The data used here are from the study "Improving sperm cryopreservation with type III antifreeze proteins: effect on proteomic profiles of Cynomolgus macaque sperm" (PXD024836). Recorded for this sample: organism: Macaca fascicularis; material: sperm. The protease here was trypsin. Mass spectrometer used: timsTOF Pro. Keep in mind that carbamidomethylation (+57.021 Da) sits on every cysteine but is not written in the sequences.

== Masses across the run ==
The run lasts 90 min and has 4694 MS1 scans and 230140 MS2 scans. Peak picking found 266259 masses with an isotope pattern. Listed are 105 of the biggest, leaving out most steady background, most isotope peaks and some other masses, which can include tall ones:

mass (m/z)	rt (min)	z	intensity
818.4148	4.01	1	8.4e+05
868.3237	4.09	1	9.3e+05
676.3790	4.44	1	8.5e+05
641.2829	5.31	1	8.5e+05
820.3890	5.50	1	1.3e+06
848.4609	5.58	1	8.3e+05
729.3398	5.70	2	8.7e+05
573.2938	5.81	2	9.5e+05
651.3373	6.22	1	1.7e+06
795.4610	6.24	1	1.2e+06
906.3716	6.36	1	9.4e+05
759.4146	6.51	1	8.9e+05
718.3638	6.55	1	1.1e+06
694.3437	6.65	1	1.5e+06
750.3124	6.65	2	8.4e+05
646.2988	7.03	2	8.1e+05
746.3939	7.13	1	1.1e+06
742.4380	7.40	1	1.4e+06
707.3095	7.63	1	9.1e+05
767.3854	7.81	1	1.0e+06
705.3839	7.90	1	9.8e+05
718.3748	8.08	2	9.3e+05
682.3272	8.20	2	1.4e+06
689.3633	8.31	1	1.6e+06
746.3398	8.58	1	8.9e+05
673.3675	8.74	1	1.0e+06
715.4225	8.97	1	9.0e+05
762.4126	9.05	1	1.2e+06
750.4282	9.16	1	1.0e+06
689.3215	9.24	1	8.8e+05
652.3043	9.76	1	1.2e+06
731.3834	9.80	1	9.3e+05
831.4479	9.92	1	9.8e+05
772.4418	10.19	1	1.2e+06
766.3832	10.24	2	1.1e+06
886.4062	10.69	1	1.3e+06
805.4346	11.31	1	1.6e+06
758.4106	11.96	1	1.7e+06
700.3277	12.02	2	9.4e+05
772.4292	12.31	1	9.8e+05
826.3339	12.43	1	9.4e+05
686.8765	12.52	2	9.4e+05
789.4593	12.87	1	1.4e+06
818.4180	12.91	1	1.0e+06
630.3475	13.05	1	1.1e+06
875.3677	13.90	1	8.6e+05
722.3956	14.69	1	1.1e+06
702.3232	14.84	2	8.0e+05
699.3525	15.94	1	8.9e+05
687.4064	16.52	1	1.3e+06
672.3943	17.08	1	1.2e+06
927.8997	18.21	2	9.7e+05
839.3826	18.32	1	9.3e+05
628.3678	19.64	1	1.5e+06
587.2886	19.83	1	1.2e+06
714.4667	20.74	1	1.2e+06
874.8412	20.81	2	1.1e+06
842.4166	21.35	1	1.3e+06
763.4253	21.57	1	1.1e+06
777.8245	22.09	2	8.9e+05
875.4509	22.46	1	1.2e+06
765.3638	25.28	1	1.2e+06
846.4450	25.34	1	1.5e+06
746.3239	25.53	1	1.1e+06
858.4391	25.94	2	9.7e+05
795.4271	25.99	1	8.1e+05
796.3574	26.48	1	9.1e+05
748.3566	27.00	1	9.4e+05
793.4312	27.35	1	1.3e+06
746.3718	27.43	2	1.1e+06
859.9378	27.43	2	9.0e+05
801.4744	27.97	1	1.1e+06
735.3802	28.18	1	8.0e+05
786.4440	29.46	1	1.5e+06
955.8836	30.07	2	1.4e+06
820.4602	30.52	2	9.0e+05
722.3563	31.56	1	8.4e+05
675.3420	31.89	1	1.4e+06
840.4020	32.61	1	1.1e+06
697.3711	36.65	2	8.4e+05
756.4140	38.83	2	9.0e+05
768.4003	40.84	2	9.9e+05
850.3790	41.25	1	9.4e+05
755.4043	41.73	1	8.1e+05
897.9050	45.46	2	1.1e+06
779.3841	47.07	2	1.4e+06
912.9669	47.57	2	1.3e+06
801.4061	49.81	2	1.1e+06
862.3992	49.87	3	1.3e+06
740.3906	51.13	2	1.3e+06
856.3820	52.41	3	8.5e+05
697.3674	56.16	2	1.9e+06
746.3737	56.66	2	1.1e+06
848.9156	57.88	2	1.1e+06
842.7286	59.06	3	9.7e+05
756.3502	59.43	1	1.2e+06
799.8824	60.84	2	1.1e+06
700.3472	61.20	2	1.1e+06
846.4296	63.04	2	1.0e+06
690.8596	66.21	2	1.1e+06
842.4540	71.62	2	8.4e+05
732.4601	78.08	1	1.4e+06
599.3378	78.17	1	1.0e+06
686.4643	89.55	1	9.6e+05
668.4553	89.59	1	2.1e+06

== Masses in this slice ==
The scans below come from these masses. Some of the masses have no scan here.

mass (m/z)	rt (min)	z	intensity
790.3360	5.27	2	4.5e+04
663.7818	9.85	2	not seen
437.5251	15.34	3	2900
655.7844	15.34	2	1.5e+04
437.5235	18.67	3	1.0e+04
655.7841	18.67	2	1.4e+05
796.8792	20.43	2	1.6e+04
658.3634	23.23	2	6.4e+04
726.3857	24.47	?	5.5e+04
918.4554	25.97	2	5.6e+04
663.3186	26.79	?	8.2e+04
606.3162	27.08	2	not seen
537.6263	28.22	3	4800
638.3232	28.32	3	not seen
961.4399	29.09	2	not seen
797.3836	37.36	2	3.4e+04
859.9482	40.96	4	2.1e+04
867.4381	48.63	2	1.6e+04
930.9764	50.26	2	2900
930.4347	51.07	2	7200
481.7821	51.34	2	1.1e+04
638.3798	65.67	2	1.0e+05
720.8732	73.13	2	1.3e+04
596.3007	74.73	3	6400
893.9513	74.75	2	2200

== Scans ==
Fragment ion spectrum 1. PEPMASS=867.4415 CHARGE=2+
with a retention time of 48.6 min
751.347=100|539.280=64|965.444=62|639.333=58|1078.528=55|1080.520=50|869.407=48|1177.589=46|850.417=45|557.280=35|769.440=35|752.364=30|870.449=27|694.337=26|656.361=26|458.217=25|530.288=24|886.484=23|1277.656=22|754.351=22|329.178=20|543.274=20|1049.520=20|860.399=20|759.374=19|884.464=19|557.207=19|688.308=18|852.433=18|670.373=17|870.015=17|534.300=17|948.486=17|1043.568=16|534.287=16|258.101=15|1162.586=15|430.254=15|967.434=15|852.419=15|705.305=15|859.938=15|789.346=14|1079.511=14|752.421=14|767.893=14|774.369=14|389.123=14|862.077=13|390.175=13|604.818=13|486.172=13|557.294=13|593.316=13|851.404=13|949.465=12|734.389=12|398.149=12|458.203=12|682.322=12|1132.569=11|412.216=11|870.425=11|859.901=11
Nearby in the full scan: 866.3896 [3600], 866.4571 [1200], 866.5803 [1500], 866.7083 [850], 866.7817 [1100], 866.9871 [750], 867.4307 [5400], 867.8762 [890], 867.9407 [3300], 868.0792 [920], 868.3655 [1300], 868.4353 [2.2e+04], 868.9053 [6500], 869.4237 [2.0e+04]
Best hit: LSQEVVLDVGCPYVR
Probability: 99%
Peaks accounted for: b3 = 329.178, b4 = 458.217, y4 = 534.300, b5-H2O = 539.280, b5 = 557.294, b6-NH3 = 639.333, b6 = 656.361, y5 = 694.337, y6 = 751.347, b7-NH3 = 752.421, b7 = 769.440, y7 = 850.417, b8 = 884.464, y8 = 965.444, y9 = 1078.528, y10 = 1177.589

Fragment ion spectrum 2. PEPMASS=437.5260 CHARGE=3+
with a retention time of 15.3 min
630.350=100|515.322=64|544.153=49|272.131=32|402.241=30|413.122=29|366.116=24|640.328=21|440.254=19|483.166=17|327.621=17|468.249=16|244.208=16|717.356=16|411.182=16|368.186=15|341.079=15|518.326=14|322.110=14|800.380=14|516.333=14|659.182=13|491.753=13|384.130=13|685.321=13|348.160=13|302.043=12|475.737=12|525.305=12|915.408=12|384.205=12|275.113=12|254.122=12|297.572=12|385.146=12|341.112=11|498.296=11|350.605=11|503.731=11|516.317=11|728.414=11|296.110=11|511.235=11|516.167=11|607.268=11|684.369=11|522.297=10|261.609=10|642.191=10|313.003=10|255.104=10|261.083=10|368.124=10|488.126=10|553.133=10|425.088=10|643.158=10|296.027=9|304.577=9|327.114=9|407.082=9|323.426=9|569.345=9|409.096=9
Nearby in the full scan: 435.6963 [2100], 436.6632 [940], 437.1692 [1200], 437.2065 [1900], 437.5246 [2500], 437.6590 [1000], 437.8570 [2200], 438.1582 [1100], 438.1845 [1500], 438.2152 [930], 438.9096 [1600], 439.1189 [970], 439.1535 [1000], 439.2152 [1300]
Best hit: HMDCHDLLNR
Probability: 99%
Peaks accounted for: y2-NH3 = 272.131, b5++ = 341.112, y8+++ = 348.160, b3-H2O = 366.116, b3 = 384.130, y6++ = 384.205, y3 = 402.241, y4-NH3 = 498.296, y4 = 515.322, a4 = 516.167, b4 = 544.153, y5 = 630.350

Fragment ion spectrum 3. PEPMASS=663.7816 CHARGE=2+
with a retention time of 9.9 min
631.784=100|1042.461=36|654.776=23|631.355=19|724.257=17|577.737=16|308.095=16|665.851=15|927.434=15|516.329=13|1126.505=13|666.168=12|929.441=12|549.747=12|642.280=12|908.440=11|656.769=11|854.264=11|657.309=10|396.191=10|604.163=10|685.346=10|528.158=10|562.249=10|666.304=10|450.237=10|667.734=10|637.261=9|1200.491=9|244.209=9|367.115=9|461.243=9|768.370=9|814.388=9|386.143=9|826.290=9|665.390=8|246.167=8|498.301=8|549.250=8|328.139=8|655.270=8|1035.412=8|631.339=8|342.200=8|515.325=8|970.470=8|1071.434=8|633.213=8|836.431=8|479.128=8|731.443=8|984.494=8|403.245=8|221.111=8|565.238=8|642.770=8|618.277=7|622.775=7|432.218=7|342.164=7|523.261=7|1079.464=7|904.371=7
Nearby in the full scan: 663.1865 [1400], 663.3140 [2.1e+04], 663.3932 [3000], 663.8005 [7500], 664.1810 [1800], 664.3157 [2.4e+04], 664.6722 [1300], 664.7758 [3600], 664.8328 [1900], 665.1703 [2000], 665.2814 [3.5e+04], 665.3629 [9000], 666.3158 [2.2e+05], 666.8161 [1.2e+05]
Best hit: HM(ox)DCHDLLNR
Probability: 55%
Peaks accounted for: y4-NH3 = 498.301, y4 = 515.325, prec-CH4SO++ = 631.784, prec-H2O++ = 654.776, prec-NH3++ = 655.270, y7 = 927.434, y8 = 1042.461

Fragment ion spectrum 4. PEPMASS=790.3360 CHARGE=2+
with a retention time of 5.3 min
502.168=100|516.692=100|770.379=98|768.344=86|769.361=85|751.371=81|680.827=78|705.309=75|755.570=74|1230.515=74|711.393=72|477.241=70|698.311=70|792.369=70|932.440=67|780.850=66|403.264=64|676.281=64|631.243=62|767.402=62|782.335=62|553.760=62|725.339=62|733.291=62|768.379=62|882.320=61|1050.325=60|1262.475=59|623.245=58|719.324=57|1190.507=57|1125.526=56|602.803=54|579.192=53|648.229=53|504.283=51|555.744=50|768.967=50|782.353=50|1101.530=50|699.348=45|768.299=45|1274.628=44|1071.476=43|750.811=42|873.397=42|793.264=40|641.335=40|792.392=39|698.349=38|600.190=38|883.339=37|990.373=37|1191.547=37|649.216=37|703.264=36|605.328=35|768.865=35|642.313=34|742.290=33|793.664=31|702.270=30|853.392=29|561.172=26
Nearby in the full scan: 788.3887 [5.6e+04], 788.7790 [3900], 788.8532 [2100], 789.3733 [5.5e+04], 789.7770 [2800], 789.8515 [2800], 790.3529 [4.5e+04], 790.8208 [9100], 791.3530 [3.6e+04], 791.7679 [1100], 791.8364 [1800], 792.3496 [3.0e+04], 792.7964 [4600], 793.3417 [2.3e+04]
Best hit: ATGCEEYAGHGQATK
Probability: 60%
Peaks accounted for: y5 = 504.283, b12++ = 631.243, y6 = 641.335, b6 = 648.229, y7 = 698.349, y8-H2O = 751.371, b7-H2O = 793.264, b8 = 882.320, y9 = 932.440

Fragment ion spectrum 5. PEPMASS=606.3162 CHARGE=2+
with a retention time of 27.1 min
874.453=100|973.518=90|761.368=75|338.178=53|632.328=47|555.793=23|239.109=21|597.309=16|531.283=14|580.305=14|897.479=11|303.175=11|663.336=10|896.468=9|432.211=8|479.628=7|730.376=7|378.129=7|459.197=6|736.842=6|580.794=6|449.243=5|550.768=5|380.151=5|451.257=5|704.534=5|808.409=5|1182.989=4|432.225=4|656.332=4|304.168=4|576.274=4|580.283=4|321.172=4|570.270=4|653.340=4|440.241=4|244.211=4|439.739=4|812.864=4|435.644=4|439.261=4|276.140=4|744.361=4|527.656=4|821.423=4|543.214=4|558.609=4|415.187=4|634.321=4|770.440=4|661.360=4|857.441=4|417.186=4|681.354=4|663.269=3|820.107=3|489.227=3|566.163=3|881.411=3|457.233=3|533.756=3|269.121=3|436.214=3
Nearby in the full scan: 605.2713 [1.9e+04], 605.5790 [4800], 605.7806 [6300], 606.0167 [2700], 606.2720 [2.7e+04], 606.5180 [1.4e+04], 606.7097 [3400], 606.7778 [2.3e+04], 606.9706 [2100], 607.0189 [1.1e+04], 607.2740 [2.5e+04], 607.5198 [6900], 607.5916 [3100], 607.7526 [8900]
Best hit: THVLETVEQR
Probability: 99%
Peaks accounted for: b2 = 239.109, y2 = 303.175, b3 = 338.178, y3-NH3 = 415.187, y3 = 432.211, b4 = 451.257, y4 = 531.283, y9++ = 555.793, b5 = 580.305, prec-H2O++ = 597.309, y5 = 632.328, b6-H2O = 663.336, b6 = 681.354, y6 = 761.368, y7 = 874.453, y8 = 973.518

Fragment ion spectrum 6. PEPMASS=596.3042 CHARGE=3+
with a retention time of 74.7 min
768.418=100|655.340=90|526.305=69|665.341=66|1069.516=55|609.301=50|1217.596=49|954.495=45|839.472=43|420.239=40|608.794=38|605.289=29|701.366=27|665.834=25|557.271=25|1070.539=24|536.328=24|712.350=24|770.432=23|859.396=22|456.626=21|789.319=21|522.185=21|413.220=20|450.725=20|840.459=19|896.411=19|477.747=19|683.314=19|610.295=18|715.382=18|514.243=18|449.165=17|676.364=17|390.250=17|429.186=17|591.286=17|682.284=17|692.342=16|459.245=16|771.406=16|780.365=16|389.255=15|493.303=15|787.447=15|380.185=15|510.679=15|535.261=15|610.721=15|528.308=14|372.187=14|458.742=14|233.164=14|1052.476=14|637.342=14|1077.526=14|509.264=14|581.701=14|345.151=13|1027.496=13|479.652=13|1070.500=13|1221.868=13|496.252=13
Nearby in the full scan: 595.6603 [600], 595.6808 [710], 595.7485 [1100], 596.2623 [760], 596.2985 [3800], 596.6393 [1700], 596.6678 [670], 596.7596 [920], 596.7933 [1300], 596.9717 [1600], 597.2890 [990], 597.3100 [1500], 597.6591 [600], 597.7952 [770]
Best hit: MNLVLFDDALEHLTR
Probability: 99%
Peaks accounted for: y3 = 389.255, y7++ = 420.239, int. FDDA = 449.165, y8++ = 477.747, y4 = 526.305, y9++ = 535.261, y10++ = 608.794, y10++ isotope = 609.301, y5-H2O = 637.342, y5 = 655.340, y11++ = 665.341, b6-NH3 = 701.366, y6 = 768.418, y13++ = 771.406, y7 = 839.472, y8 = 954.495, y9-NH3 = 1052.476, y9 = 1069.516

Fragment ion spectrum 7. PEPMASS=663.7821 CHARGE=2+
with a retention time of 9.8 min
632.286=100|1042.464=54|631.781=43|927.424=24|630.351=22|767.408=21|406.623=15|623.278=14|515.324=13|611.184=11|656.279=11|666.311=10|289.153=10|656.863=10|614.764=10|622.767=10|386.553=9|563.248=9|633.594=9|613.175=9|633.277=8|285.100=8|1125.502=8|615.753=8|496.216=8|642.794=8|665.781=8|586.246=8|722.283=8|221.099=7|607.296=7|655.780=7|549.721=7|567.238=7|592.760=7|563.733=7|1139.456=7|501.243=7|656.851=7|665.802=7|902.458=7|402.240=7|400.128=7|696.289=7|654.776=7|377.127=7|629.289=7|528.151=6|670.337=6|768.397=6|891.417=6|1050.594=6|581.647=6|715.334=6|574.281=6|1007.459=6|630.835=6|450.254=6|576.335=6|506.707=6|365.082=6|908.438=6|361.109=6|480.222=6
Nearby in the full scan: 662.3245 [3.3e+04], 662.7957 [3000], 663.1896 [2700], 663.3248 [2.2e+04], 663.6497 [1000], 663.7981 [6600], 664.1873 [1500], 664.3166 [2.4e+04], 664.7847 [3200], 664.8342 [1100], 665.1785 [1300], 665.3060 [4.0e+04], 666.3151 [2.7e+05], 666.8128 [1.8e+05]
Against scan 2, this peptide measures about 15.99 Da heavier. Recurring here: that scan's y3, y4 and y5. Shifted by that mass: that scan's b3 to 400.128.
Best hit: HM(ox)DCHDLLNR
Probability: 99%
Peaks accounted for: b2-CH4SO = 221.099, b2 = 285.100, b3 = 400.128, y3 = 402.240, b6++ = 406.623, y4 = 515.324, y9-H2O++ = 586.246, y5 = 630.351, prec-CH4SO++ = 631.781, prec-H2O++ = 654.776, y6 = 767.408, y7 = 927.424, y8 = 1042.464, y9-CH4SO = 1125.502

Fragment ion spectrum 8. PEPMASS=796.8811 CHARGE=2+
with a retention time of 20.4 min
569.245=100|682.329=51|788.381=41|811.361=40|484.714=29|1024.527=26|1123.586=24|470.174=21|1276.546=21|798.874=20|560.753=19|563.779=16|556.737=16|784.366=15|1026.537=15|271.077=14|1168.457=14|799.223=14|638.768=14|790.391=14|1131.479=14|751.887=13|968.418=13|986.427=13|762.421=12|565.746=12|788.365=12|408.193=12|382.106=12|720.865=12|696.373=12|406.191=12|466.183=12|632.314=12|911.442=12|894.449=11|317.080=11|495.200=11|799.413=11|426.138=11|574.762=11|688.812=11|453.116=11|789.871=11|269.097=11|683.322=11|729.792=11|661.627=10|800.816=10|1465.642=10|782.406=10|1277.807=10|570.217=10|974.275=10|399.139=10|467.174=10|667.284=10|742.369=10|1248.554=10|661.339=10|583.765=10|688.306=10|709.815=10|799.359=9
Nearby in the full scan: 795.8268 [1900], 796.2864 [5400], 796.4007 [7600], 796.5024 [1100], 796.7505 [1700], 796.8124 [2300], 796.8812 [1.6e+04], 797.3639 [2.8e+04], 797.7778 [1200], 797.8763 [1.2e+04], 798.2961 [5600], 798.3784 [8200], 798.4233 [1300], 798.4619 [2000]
Best hit: no confident match

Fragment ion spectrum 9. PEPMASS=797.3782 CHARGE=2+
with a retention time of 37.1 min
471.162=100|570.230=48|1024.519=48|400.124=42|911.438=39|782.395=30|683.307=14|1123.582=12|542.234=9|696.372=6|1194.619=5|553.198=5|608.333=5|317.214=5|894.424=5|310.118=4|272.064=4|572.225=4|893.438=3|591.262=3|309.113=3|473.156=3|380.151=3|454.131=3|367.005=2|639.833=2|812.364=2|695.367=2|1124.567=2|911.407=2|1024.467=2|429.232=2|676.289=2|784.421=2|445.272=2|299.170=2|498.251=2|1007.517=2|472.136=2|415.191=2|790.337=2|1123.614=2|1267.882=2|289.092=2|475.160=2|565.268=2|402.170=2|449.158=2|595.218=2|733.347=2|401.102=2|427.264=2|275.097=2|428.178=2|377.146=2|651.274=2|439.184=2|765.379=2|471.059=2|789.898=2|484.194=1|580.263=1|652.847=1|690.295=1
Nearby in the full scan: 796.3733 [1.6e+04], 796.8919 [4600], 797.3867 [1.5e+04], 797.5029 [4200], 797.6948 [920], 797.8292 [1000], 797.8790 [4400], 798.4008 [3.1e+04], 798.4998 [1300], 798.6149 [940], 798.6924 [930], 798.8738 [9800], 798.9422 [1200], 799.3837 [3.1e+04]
Best hit: (pyro)-QCQAVIESSYQVAK
Probability: 99%
Peaks accounted for: b2 = 272.064, int. CQ = 289.092, int. QAV = 299.170, y3 = 317.214, b3 = 400.124, y4-H2O = 427.264, int. VIES = 429.232, y4 = 445.272, b4-NH3 = 454.131, b4 = 471.162, a5 = 542.234, b5-NH3 = 553.198, b5 = 570.230, y5 = 608.333, y12-H2O++ = 652.847, b6 = 683.307, y6 = 695.367, y13-NH3++ = 733.347, y7-NH3 = 765.379, y7 = 782.395, b7 = 812.364, y8-H2O = 893.438, y8-NH3 = 894.424, y8 = 911.438, y9 = 1024.519, y10 = 1123.582, y11 = 1194.619

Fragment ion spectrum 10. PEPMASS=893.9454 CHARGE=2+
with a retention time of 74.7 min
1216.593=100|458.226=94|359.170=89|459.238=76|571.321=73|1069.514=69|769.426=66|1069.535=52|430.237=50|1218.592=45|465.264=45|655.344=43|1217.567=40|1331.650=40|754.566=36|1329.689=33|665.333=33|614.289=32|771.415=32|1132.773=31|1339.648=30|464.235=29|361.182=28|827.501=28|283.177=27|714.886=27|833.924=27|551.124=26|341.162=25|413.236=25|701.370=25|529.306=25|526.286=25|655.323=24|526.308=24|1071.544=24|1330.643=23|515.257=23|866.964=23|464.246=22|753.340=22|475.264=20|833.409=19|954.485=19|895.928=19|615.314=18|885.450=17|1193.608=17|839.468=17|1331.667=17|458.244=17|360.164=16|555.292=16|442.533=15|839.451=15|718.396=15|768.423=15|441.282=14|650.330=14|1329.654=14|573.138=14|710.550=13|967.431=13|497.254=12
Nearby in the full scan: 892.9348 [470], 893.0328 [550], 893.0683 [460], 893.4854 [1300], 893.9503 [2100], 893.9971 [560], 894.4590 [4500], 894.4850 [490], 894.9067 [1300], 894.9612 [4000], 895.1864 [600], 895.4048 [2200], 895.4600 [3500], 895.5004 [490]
The same neutral mass as scan 6, at another charge and at about the same time. Recurring here: that scan's y4, y5, y6, y7, y8, y9, y11++ and y13++.
Best hit: MNLVLFDDALEHLTR
Probability: 90%
Peaks accounted for: b3-H2O = 341.162, b3 = 359.170, b4 = 458.244, y4 = 526.308, b5 = 571.321, y5 = 655.344, y11++ = 665.333, b6-NH3 = 701.370, y12++ = 714.886, b6 = 718.396, y6 = 768.423, y13++ = 771.415, b7 = 833.409, y7 = 839.468, prec-NH3++ = 885.450, y8 = 954.485, y9 = 1069.535, y10 = 1216.593, y11 = 1329.689

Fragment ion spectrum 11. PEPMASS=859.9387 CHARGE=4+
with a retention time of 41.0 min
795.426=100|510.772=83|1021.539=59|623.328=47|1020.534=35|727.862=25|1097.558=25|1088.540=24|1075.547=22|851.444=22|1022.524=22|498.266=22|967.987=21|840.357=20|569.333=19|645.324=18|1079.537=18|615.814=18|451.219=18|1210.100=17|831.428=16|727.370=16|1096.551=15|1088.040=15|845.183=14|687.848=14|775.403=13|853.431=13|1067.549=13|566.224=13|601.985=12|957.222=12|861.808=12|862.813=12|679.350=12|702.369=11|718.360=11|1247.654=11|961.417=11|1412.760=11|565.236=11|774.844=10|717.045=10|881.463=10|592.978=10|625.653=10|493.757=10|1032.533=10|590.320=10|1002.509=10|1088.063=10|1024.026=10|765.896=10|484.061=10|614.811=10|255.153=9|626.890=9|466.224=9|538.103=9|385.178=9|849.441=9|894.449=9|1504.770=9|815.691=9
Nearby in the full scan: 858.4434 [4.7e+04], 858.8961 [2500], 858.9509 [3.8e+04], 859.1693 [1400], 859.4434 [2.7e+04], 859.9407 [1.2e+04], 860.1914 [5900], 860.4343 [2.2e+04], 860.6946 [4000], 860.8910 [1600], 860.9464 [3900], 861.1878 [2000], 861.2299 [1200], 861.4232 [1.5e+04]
Best hit: QPCPVTRPPPPPEPK(carb)VEIEPQPQPEPTPVR
Probability: 35%
Peaks accounted for: y9++ = 510.772, b5-NH3 = 565.236, y5 = 569.333, y11-NH3++ = 614.811, y11++ = 623.328, y12++ = 687.848, b13-H2O++ = 718.360, b13++ = 727.370, y7 = 795.426, y15-H2O++ = 849.441, y9 = 1020.534, b19-NH3++ = 1088.040, b19-NH3++ isotope = 1088.540, b19++ = 1096.551

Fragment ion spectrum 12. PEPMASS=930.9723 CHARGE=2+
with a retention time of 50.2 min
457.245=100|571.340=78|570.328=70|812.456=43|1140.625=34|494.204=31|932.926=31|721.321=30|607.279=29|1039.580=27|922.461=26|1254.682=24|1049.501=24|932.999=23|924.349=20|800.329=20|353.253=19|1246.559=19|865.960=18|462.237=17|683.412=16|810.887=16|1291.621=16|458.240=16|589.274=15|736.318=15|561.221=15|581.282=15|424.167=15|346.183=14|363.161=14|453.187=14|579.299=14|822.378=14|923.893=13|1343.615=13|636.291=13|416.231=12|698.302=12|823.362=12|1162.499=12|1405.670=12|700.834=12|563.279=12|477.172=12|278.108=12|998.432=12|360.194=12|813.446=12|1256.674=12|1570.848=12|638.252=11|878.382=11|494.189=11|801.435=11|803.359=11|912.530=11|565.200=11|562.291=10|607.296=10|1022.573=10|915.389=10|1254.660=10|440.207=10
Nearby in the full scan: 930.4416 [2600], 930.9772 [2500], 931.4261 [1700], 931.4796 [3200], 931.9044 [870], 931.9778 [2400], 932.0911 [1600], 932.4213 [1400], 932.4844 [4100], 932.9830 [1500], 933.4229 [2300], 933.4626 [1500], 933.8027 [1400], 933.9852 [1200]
Best hit: MQYALNTQVEILPQGR
Probability: 99%
Peaks accounted for: y3 = 360.194, int. QYA = 363.161, y4 = 457.245, b4-NH3 = 477.172, b4 = 494.204, y5 = 570.328, b5-H2O = 589.274, b5 = 607.296, y6 = 683.412, b6 = 721.321, y14++ = 801.435, y7 = 812.456, b7 = 822.378, prec-NH3++ = 922.461, y9-NH3 = 1022.573, y9 = 1039.580, b9 = 1049.501, y10 = 1140.625, y11 = 1254.682, b11 = 1291.621

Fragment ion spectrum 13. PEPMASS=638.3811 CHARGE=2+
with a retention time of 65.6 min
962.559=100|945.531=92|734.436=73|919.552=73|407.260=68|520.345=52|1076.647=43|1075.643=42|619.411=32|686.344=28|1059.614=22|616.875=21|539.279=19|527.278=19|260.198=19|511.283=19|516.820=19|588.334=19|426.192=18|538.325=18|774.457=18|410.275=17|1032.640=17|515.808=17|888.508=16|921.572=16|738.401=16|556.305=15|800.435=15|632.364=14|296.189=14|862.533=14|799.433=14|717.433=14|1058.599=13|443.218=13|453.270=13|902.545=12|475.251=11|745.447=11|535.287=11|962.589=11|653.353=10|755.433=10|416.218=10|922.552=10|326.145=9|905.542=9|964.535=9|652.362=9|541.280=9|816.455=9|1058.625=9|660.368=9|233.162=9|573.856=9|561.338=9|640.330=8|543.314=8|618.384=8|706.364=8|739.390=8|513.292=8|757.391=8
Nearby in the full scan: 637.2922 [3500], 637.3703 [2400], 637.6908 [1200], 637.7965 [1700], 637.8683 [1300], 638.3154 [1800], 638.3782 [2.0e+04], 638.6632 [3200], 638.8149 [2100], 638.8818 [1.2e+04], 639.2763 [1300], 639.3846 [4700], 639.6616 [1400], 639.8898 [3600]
Best hit: SLLGK(carb)DVLFLK
Probability: 90%
Peaks accounted for: y2 = 260.198, b3-H2O = 296.189, y3 = 407.260, int. GK(carb)DV = 443.218, y7++ = 453.270, int. DVLF = 475.251, y4 = 520.345, y9++ = 538.325, y5 = 619.411, b6-NH3 = 640.330, y6 = 734.436, b7-H2O = 738.401, b7-NH3 = 739.390, y7-NH3 = 888.508, y7 = 905.542, y8-NH3 = 945.531, y8 = 962.559, y9-NH3 = 1058.625, y9 = 1075.643, y9 isotope = 1076.647

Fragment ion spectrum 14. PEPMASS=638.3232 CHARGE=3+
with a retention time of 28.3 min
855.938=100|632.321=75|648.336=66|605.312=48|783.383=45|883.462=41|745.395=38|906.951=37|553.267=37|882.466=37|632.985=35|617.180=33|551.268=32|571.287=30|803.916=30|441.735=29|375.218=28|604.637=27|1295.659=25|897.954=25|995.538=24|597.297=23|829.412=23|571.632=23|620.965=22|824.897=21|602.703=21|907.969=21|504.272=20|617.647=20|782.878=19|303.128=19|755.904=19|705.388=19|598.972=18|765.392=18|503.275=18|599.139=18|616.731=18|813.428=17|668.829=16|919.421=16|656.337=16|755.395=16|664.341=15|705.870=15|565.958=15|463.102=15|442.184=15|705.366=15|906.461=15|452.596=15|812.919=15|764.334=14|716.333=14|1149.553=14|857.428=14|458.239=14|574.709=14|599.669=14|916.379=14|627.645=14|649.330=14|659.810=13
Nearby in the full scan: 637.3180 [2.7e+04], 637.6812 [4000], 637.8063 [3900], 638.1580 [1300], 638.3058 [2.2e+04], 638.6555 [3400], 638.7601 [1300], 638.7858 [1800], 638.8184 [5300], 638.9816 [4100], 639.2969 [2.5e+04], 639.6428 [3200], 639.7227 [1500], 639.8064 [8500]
Best hit: TTSNTLHYIHIEQLDK
Probability: 99%
Peaks accounted for: int. TSN = 303.128, y3 = 375.218, y7++ = 441.735, y4 = 503.275, int. HYIH = 551.268, y9-NH3++ = 571.287, y15+++ = 604.637, y5 = 632.321, y10++ = 648.336, y6 = 745.395, y12++ = 755.395, y13-NH3++ = 803.916, y14++ = 855.938, y7 = 882.466, y7 isotope = 883.462, y15-NH3++ = 897.954, y15++ = 906.461, y8 = 995.538, y10 = 1295.659

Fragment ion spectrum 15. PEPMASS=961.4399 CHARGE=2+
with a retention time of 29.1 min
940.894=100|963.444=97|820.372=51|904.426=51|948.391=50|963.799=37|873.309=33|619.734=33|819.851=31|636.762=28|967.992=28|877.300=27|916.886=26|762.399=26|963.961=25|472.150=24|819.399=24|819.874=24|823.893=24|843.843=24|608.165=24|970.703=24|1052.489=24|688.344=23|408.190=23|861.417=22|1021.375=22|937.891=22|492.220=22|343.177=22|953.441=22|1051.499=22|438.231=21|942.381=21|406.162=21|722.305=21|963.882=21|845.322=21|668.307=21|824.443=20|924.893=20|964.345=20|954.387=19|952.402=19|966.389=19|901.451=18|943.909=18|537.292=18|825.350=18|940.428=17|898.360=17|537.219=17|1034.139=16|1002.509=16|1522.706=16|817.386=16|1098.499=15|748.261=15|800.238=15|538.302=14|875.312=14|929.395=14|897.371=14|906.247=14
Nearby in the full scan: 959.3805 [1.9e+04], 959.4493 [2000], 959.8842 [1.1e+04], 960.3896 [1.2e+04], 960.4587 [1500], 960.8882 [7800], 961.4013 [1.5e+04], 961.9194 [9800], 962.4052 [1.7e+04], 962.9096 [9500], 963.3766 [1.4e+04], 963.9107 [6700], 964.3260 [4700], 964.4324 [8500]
Best hit: DGIHCLQCNSSLVYGAK
Probability: 90%
Peaks accounted for: y4 = 438.231, y5 = 537.292, b11++ = 636.762, y8 = 824.443, b8-H2O = 966.389

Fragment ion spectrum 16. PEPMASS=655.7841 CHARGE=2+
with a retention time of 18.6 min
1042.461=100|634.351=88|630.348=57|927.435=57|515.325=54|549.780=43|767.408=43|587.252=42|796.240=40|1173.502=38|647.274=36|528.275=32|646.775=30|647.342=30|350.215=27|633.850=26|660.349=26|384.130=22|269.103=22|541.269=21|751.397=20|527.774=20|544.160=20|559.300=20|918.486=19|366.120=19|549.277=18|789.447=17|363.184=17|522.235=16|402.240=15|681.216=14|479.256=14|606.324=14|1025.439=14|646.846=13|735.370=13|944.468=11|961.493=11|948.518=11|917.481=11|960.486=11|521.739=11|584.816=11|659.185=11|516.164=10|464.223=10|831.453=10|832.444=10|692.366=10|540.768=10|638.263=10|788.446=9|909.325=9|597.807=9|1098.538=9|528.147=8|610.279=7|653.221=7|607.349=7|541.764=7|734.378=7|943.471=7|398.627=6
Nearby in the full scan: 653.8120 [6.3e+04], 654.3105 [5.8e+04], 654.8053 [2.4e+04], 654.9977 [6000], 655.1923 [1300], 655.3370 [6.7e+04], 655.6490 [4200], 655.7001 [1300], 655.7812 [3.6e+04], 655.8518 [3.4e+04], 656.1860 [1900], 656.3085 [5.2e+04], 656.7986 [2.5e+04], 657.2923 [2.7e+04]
The same neutral mass as scan 2, in a different charge state, but 3 min later. The peaks in common include scan 2's b3, b4, y3, y4 and y5.
Best hit: HMDCHDLLNR
Probability: 99%
Peaks accounted for: b2 = 269.103, b3-H2O = 366.120, b3 = 384.130, b6++ = 398.627, y3 = 402.240, y7++ = 464.223, int. HDLL = 479.256, y4 = 515.325, a4 = 516.164, y8++ = 521.739, int. DCHD = 528.147, b4 = 544.160, y9++ = 587.252, y5 = 630.348, prec-H2O++ = 646.775, prec-NH3++ = 647.274, a5 = 653.221, b5 = 681.216, y6 = 767.408, b6 = 796.240, b7 = 909.325, y7 = 927.435, y8-NH3 = 1025.439, y8 = 1042.461, y9 = 1173.502

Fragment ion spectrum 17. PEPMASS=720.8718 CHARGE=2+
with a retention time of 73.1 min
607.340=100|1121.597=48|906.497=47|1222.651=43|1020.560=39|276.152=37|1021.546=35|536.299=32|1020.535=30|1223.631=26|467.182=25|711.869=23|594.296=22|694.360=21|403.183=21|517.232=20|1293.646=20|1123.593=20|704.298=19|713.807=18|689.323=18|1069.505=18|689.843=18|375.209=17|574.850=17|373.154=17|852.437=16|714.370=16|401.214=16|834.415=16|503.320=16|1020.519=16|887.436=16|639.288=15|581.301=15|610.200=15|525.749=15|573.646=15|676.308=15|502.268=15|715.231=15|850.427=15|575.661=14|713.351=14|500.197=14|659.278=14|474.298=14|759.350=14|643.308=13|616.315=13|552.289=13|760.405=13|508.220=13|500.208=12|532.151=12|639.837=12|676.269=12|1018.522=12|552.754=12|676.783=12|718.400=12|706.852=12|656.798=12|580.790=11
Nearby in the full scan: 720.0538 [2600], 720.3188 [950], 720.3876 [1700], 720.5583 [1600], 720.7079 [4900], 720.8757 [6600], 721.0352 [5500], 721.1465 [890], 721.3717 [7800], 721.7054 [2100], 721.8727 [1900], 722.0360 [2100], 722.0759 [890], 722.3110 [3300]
Best hit: FATTNWIALFEK
Probability: 99%
Peaks accounted for: y2 = 276.152, y8-NH3++ = 502.268, b5-H2O = 517.232, y4 = 536.299, y9-H2O++ = 552.289, y5 = 607.340, b6-NH3 = 704.298, prec-H2O++ = 711.869, b7 = 834.415, b8-H2O = 887.436, y7 = 906.497, b9 = 1018.522, y8 = 1020.560, y9 = 1121.597, y10 = 1222.651

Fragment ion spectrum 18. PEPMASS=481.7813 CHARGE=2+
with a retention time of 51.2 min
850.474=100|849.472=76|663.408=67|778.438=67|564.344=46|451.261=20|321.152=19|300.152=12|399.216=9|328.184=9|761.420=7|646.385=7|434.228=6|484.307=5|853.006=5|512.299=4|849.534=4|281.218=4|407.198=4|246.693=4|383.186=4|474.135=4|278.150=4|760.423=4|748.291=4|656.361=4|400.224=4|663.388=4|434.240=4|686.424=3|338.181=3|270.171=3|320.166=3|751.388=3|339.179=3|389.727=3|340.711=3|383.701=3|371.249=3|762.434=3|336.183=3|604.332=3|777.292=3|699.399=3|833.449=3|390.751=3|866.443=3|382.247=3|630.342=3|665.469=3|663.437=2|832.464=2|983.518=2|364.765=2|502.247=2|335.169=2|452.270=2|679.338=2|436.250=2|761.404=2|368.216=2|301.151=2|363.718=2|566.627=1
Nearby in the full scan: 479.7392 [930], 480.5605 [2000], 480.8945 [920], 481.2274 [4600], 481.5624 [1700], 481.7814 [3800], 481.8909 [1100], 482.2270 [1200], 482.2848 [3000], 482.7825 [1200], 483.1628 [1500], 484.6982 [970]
Best hit: IADVLLYR
Probability: 99%
Peaks accounted for: b3 = 300.152, y2-H2O = 320.166, y2-NH3 = 321.152, int. DVL = 328.184, y2 = 338.181, y6++ = 389.727, b4 = 399.216, y3-NH3 = 434.240, y3 = 451.261, a5 = 484.307, b5 = 512.299, y4 = 564.344, y5-NH3 = 646.385, y5 = 663.408, y6-H2O = 760.423, y6-NH3 = 761.420, y6 = 778.438, y7 = 849.472

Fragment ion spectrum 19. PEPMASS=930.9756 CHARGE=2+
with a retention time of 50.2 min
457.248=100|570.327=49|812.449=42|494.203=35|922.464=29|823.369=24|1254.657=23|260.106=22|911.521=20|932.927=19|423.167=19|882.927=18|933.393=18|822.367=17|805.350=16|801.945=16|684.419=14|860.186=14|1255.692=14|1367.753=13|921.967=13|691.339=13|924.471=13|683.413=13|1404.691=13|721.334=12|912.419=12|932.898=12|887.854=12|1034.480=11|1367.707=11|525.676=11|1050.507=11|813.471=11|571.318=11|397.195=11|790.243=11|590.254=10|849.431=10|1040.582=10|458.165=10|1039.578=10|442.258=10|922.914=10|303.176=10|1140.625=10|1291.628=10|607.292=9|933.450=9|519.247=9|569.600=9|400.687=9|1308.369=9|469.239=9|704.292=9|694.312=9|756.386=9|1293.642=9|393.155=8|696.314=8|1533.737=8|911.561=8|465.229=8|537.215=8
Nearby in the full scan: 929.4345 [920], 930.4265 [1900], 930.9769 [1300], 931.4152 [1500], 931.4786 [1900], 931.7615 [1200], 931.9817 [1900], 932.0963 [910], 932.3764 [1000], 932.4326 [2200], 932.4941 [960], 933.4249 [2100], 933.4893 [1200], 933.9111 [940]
Same precursor as scan 12 and at about the same time. Recurring here: that scan's b11, y4, y5, y6, y7, y9, y10 and y11.
Best hit: MQYALNTQVEILPQGR
Probability: 99%
Peaks accounted for: b2 = 260.106, b3 = 423.167, y4 = 457.248, b4 = 494.203, y5 = 570.327, b5-NH3 = 590.254, b5 = 607.292, y6 = 683.413, b6-NH3 = 704.292, b6 = 721.334, b7-NH3 = 805.350, y7 = 812.449, b7 = 822.367, y8 = 911.521, prec-H2O++ = 921.967, prec-NH3++ = 922.464, b8-NH3 = 933.393, y9 = 1039.578, y9 isotope = 1040.582, y10 = 1140.625, y11 = 1254.657, b11 = 1291.628, y12 = 1367.753, b12 = 1404.691

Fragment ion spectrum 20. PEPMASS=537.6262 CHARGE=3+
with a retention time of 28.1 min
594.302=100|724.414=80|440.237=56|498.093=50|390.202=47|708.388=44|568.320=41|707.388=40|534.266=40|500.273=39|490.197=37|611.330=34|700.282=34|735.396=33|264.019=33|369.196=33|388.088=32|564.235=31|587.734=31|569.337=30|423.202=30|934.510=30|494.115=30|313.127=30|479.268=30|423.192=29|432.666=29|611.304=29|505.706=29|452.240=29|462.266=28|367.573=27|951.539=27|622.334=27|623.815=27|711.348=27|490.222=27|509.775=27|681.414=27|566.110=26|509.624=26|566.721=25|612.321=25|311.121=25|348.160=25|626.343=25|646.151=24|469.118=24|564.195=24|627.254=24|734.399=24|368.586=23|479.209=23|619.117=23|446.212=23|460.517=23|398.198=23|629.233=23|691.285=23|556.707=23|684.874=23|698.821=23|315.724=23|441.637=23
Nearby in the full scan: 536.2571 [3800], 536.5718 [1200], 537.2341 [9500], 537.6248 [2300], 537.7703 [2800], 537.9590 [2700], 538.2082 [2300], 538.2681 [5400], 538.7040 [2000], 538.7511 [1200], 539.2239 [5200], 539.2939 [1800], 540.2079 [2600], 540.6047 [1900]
Best hit: YPVNSVNILK(carb)AHGR
Probability: 90%
Peaks accounted for: y3 = 369.196, int. PVNS = 398.198, y4-NH3 = 423.202, y4 = 440.237, y5-NH3 = 594.302, int. PVNSVN = 611.304, y5 = 611.330, y11++ = 626.343, y6-NH3 = 707.388, y6 = 724.414, y8-NH3 = 934.510, y8 = 951.539

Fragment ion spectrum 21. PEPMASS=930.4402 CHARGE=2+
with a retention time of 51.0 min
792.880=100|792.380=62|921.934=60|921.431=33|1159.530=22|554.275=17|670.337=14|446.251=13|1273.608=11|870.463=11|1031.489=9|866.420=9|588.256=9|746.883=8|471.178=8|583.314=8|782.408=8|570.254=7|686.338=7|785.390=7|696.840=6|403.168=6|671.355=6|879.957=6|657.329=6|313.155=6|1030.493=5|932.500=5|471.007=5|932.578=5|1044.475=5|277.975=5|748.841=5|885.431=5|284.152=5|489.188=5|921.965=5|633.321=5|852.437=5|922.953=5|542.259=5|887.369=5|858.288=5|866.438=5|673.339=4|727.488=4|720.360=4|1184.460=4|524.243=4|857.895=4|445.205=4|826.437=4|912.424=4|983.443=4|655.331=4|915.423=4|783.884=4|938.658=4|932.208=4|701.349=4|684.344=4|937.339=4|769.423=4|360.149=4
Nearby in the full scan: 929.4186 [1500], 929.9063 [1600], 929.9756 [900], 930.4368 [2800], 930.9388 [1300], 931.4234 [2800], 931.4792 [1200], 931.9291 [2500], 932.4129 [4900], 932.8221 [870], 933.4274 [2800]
Best hit: EFPDVLECTVSHAVEK
Probability: 99%
Peaks accounted for: y4 = 446.251, b4-H2O = 471.178, b4 = 489.188, int. PDVLE = 554.275, b5-H2O = 570.254, y5 = 583.314, b5 = 588.256, y6 = 670.337, y12++ = 686.338, b6 = 701.349, y7 = 769.423, y14-NH3++ = 783.884, y14++ = 792.380, b14++ = 792.880, y8-H2O = 852.437, y8 = 870.463, prec-H2O++ = 921.431, prec-NH3++ = 921.934, y9 = 1030.493, y10 = 1159.530

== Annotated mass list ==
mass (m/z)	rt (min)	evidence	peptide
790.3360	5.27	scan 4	ATGCEEYAGHGQATK (uncertain)
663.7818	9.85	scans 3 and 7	HM(ox)DCHDLLNR
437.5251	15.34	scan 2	HMDCHDLLNR
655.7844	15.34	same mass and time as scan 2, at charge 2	HMDCHDLLNR
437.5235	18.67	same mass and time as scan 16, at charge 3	HMDCHDLLNR
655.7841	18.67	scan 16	HMDCHDLLNR
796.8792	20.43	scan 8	unknown
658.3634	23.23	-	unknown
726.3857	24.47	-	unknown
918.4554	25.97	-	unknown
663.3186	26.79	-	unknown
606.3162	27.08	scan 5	THVLETVEQR
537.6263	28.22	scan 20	YPVNSVNILK(carb)AHGR
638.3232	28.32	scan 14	TTSNTLHYIHIEQLDK
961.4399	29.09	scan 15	DGIHCLQCNSSLVYGAK
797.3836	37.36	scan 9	(pyro)-QCQAVIESSYQVAK
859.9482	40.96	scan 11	QPCPVTRPPPPPEPK(carb)VEIEPQPQPEPTPVR (only a guess)
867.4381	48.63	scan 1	LSQEVVLDVGCPYVR
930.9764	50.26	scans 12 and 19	MQYALNTQVEILPQGR
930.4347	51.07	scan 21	EFPDVLECTVSHAVEK
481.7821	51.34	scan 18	IADVLLYR
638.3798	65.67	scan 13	SLLGK(carb)DVLFLK
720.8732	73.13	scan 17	FATTNWIALFEK
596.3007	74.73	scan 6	MNLVLFDDALEHLTR
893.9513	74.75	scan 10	MNLVLFDDALEHLTR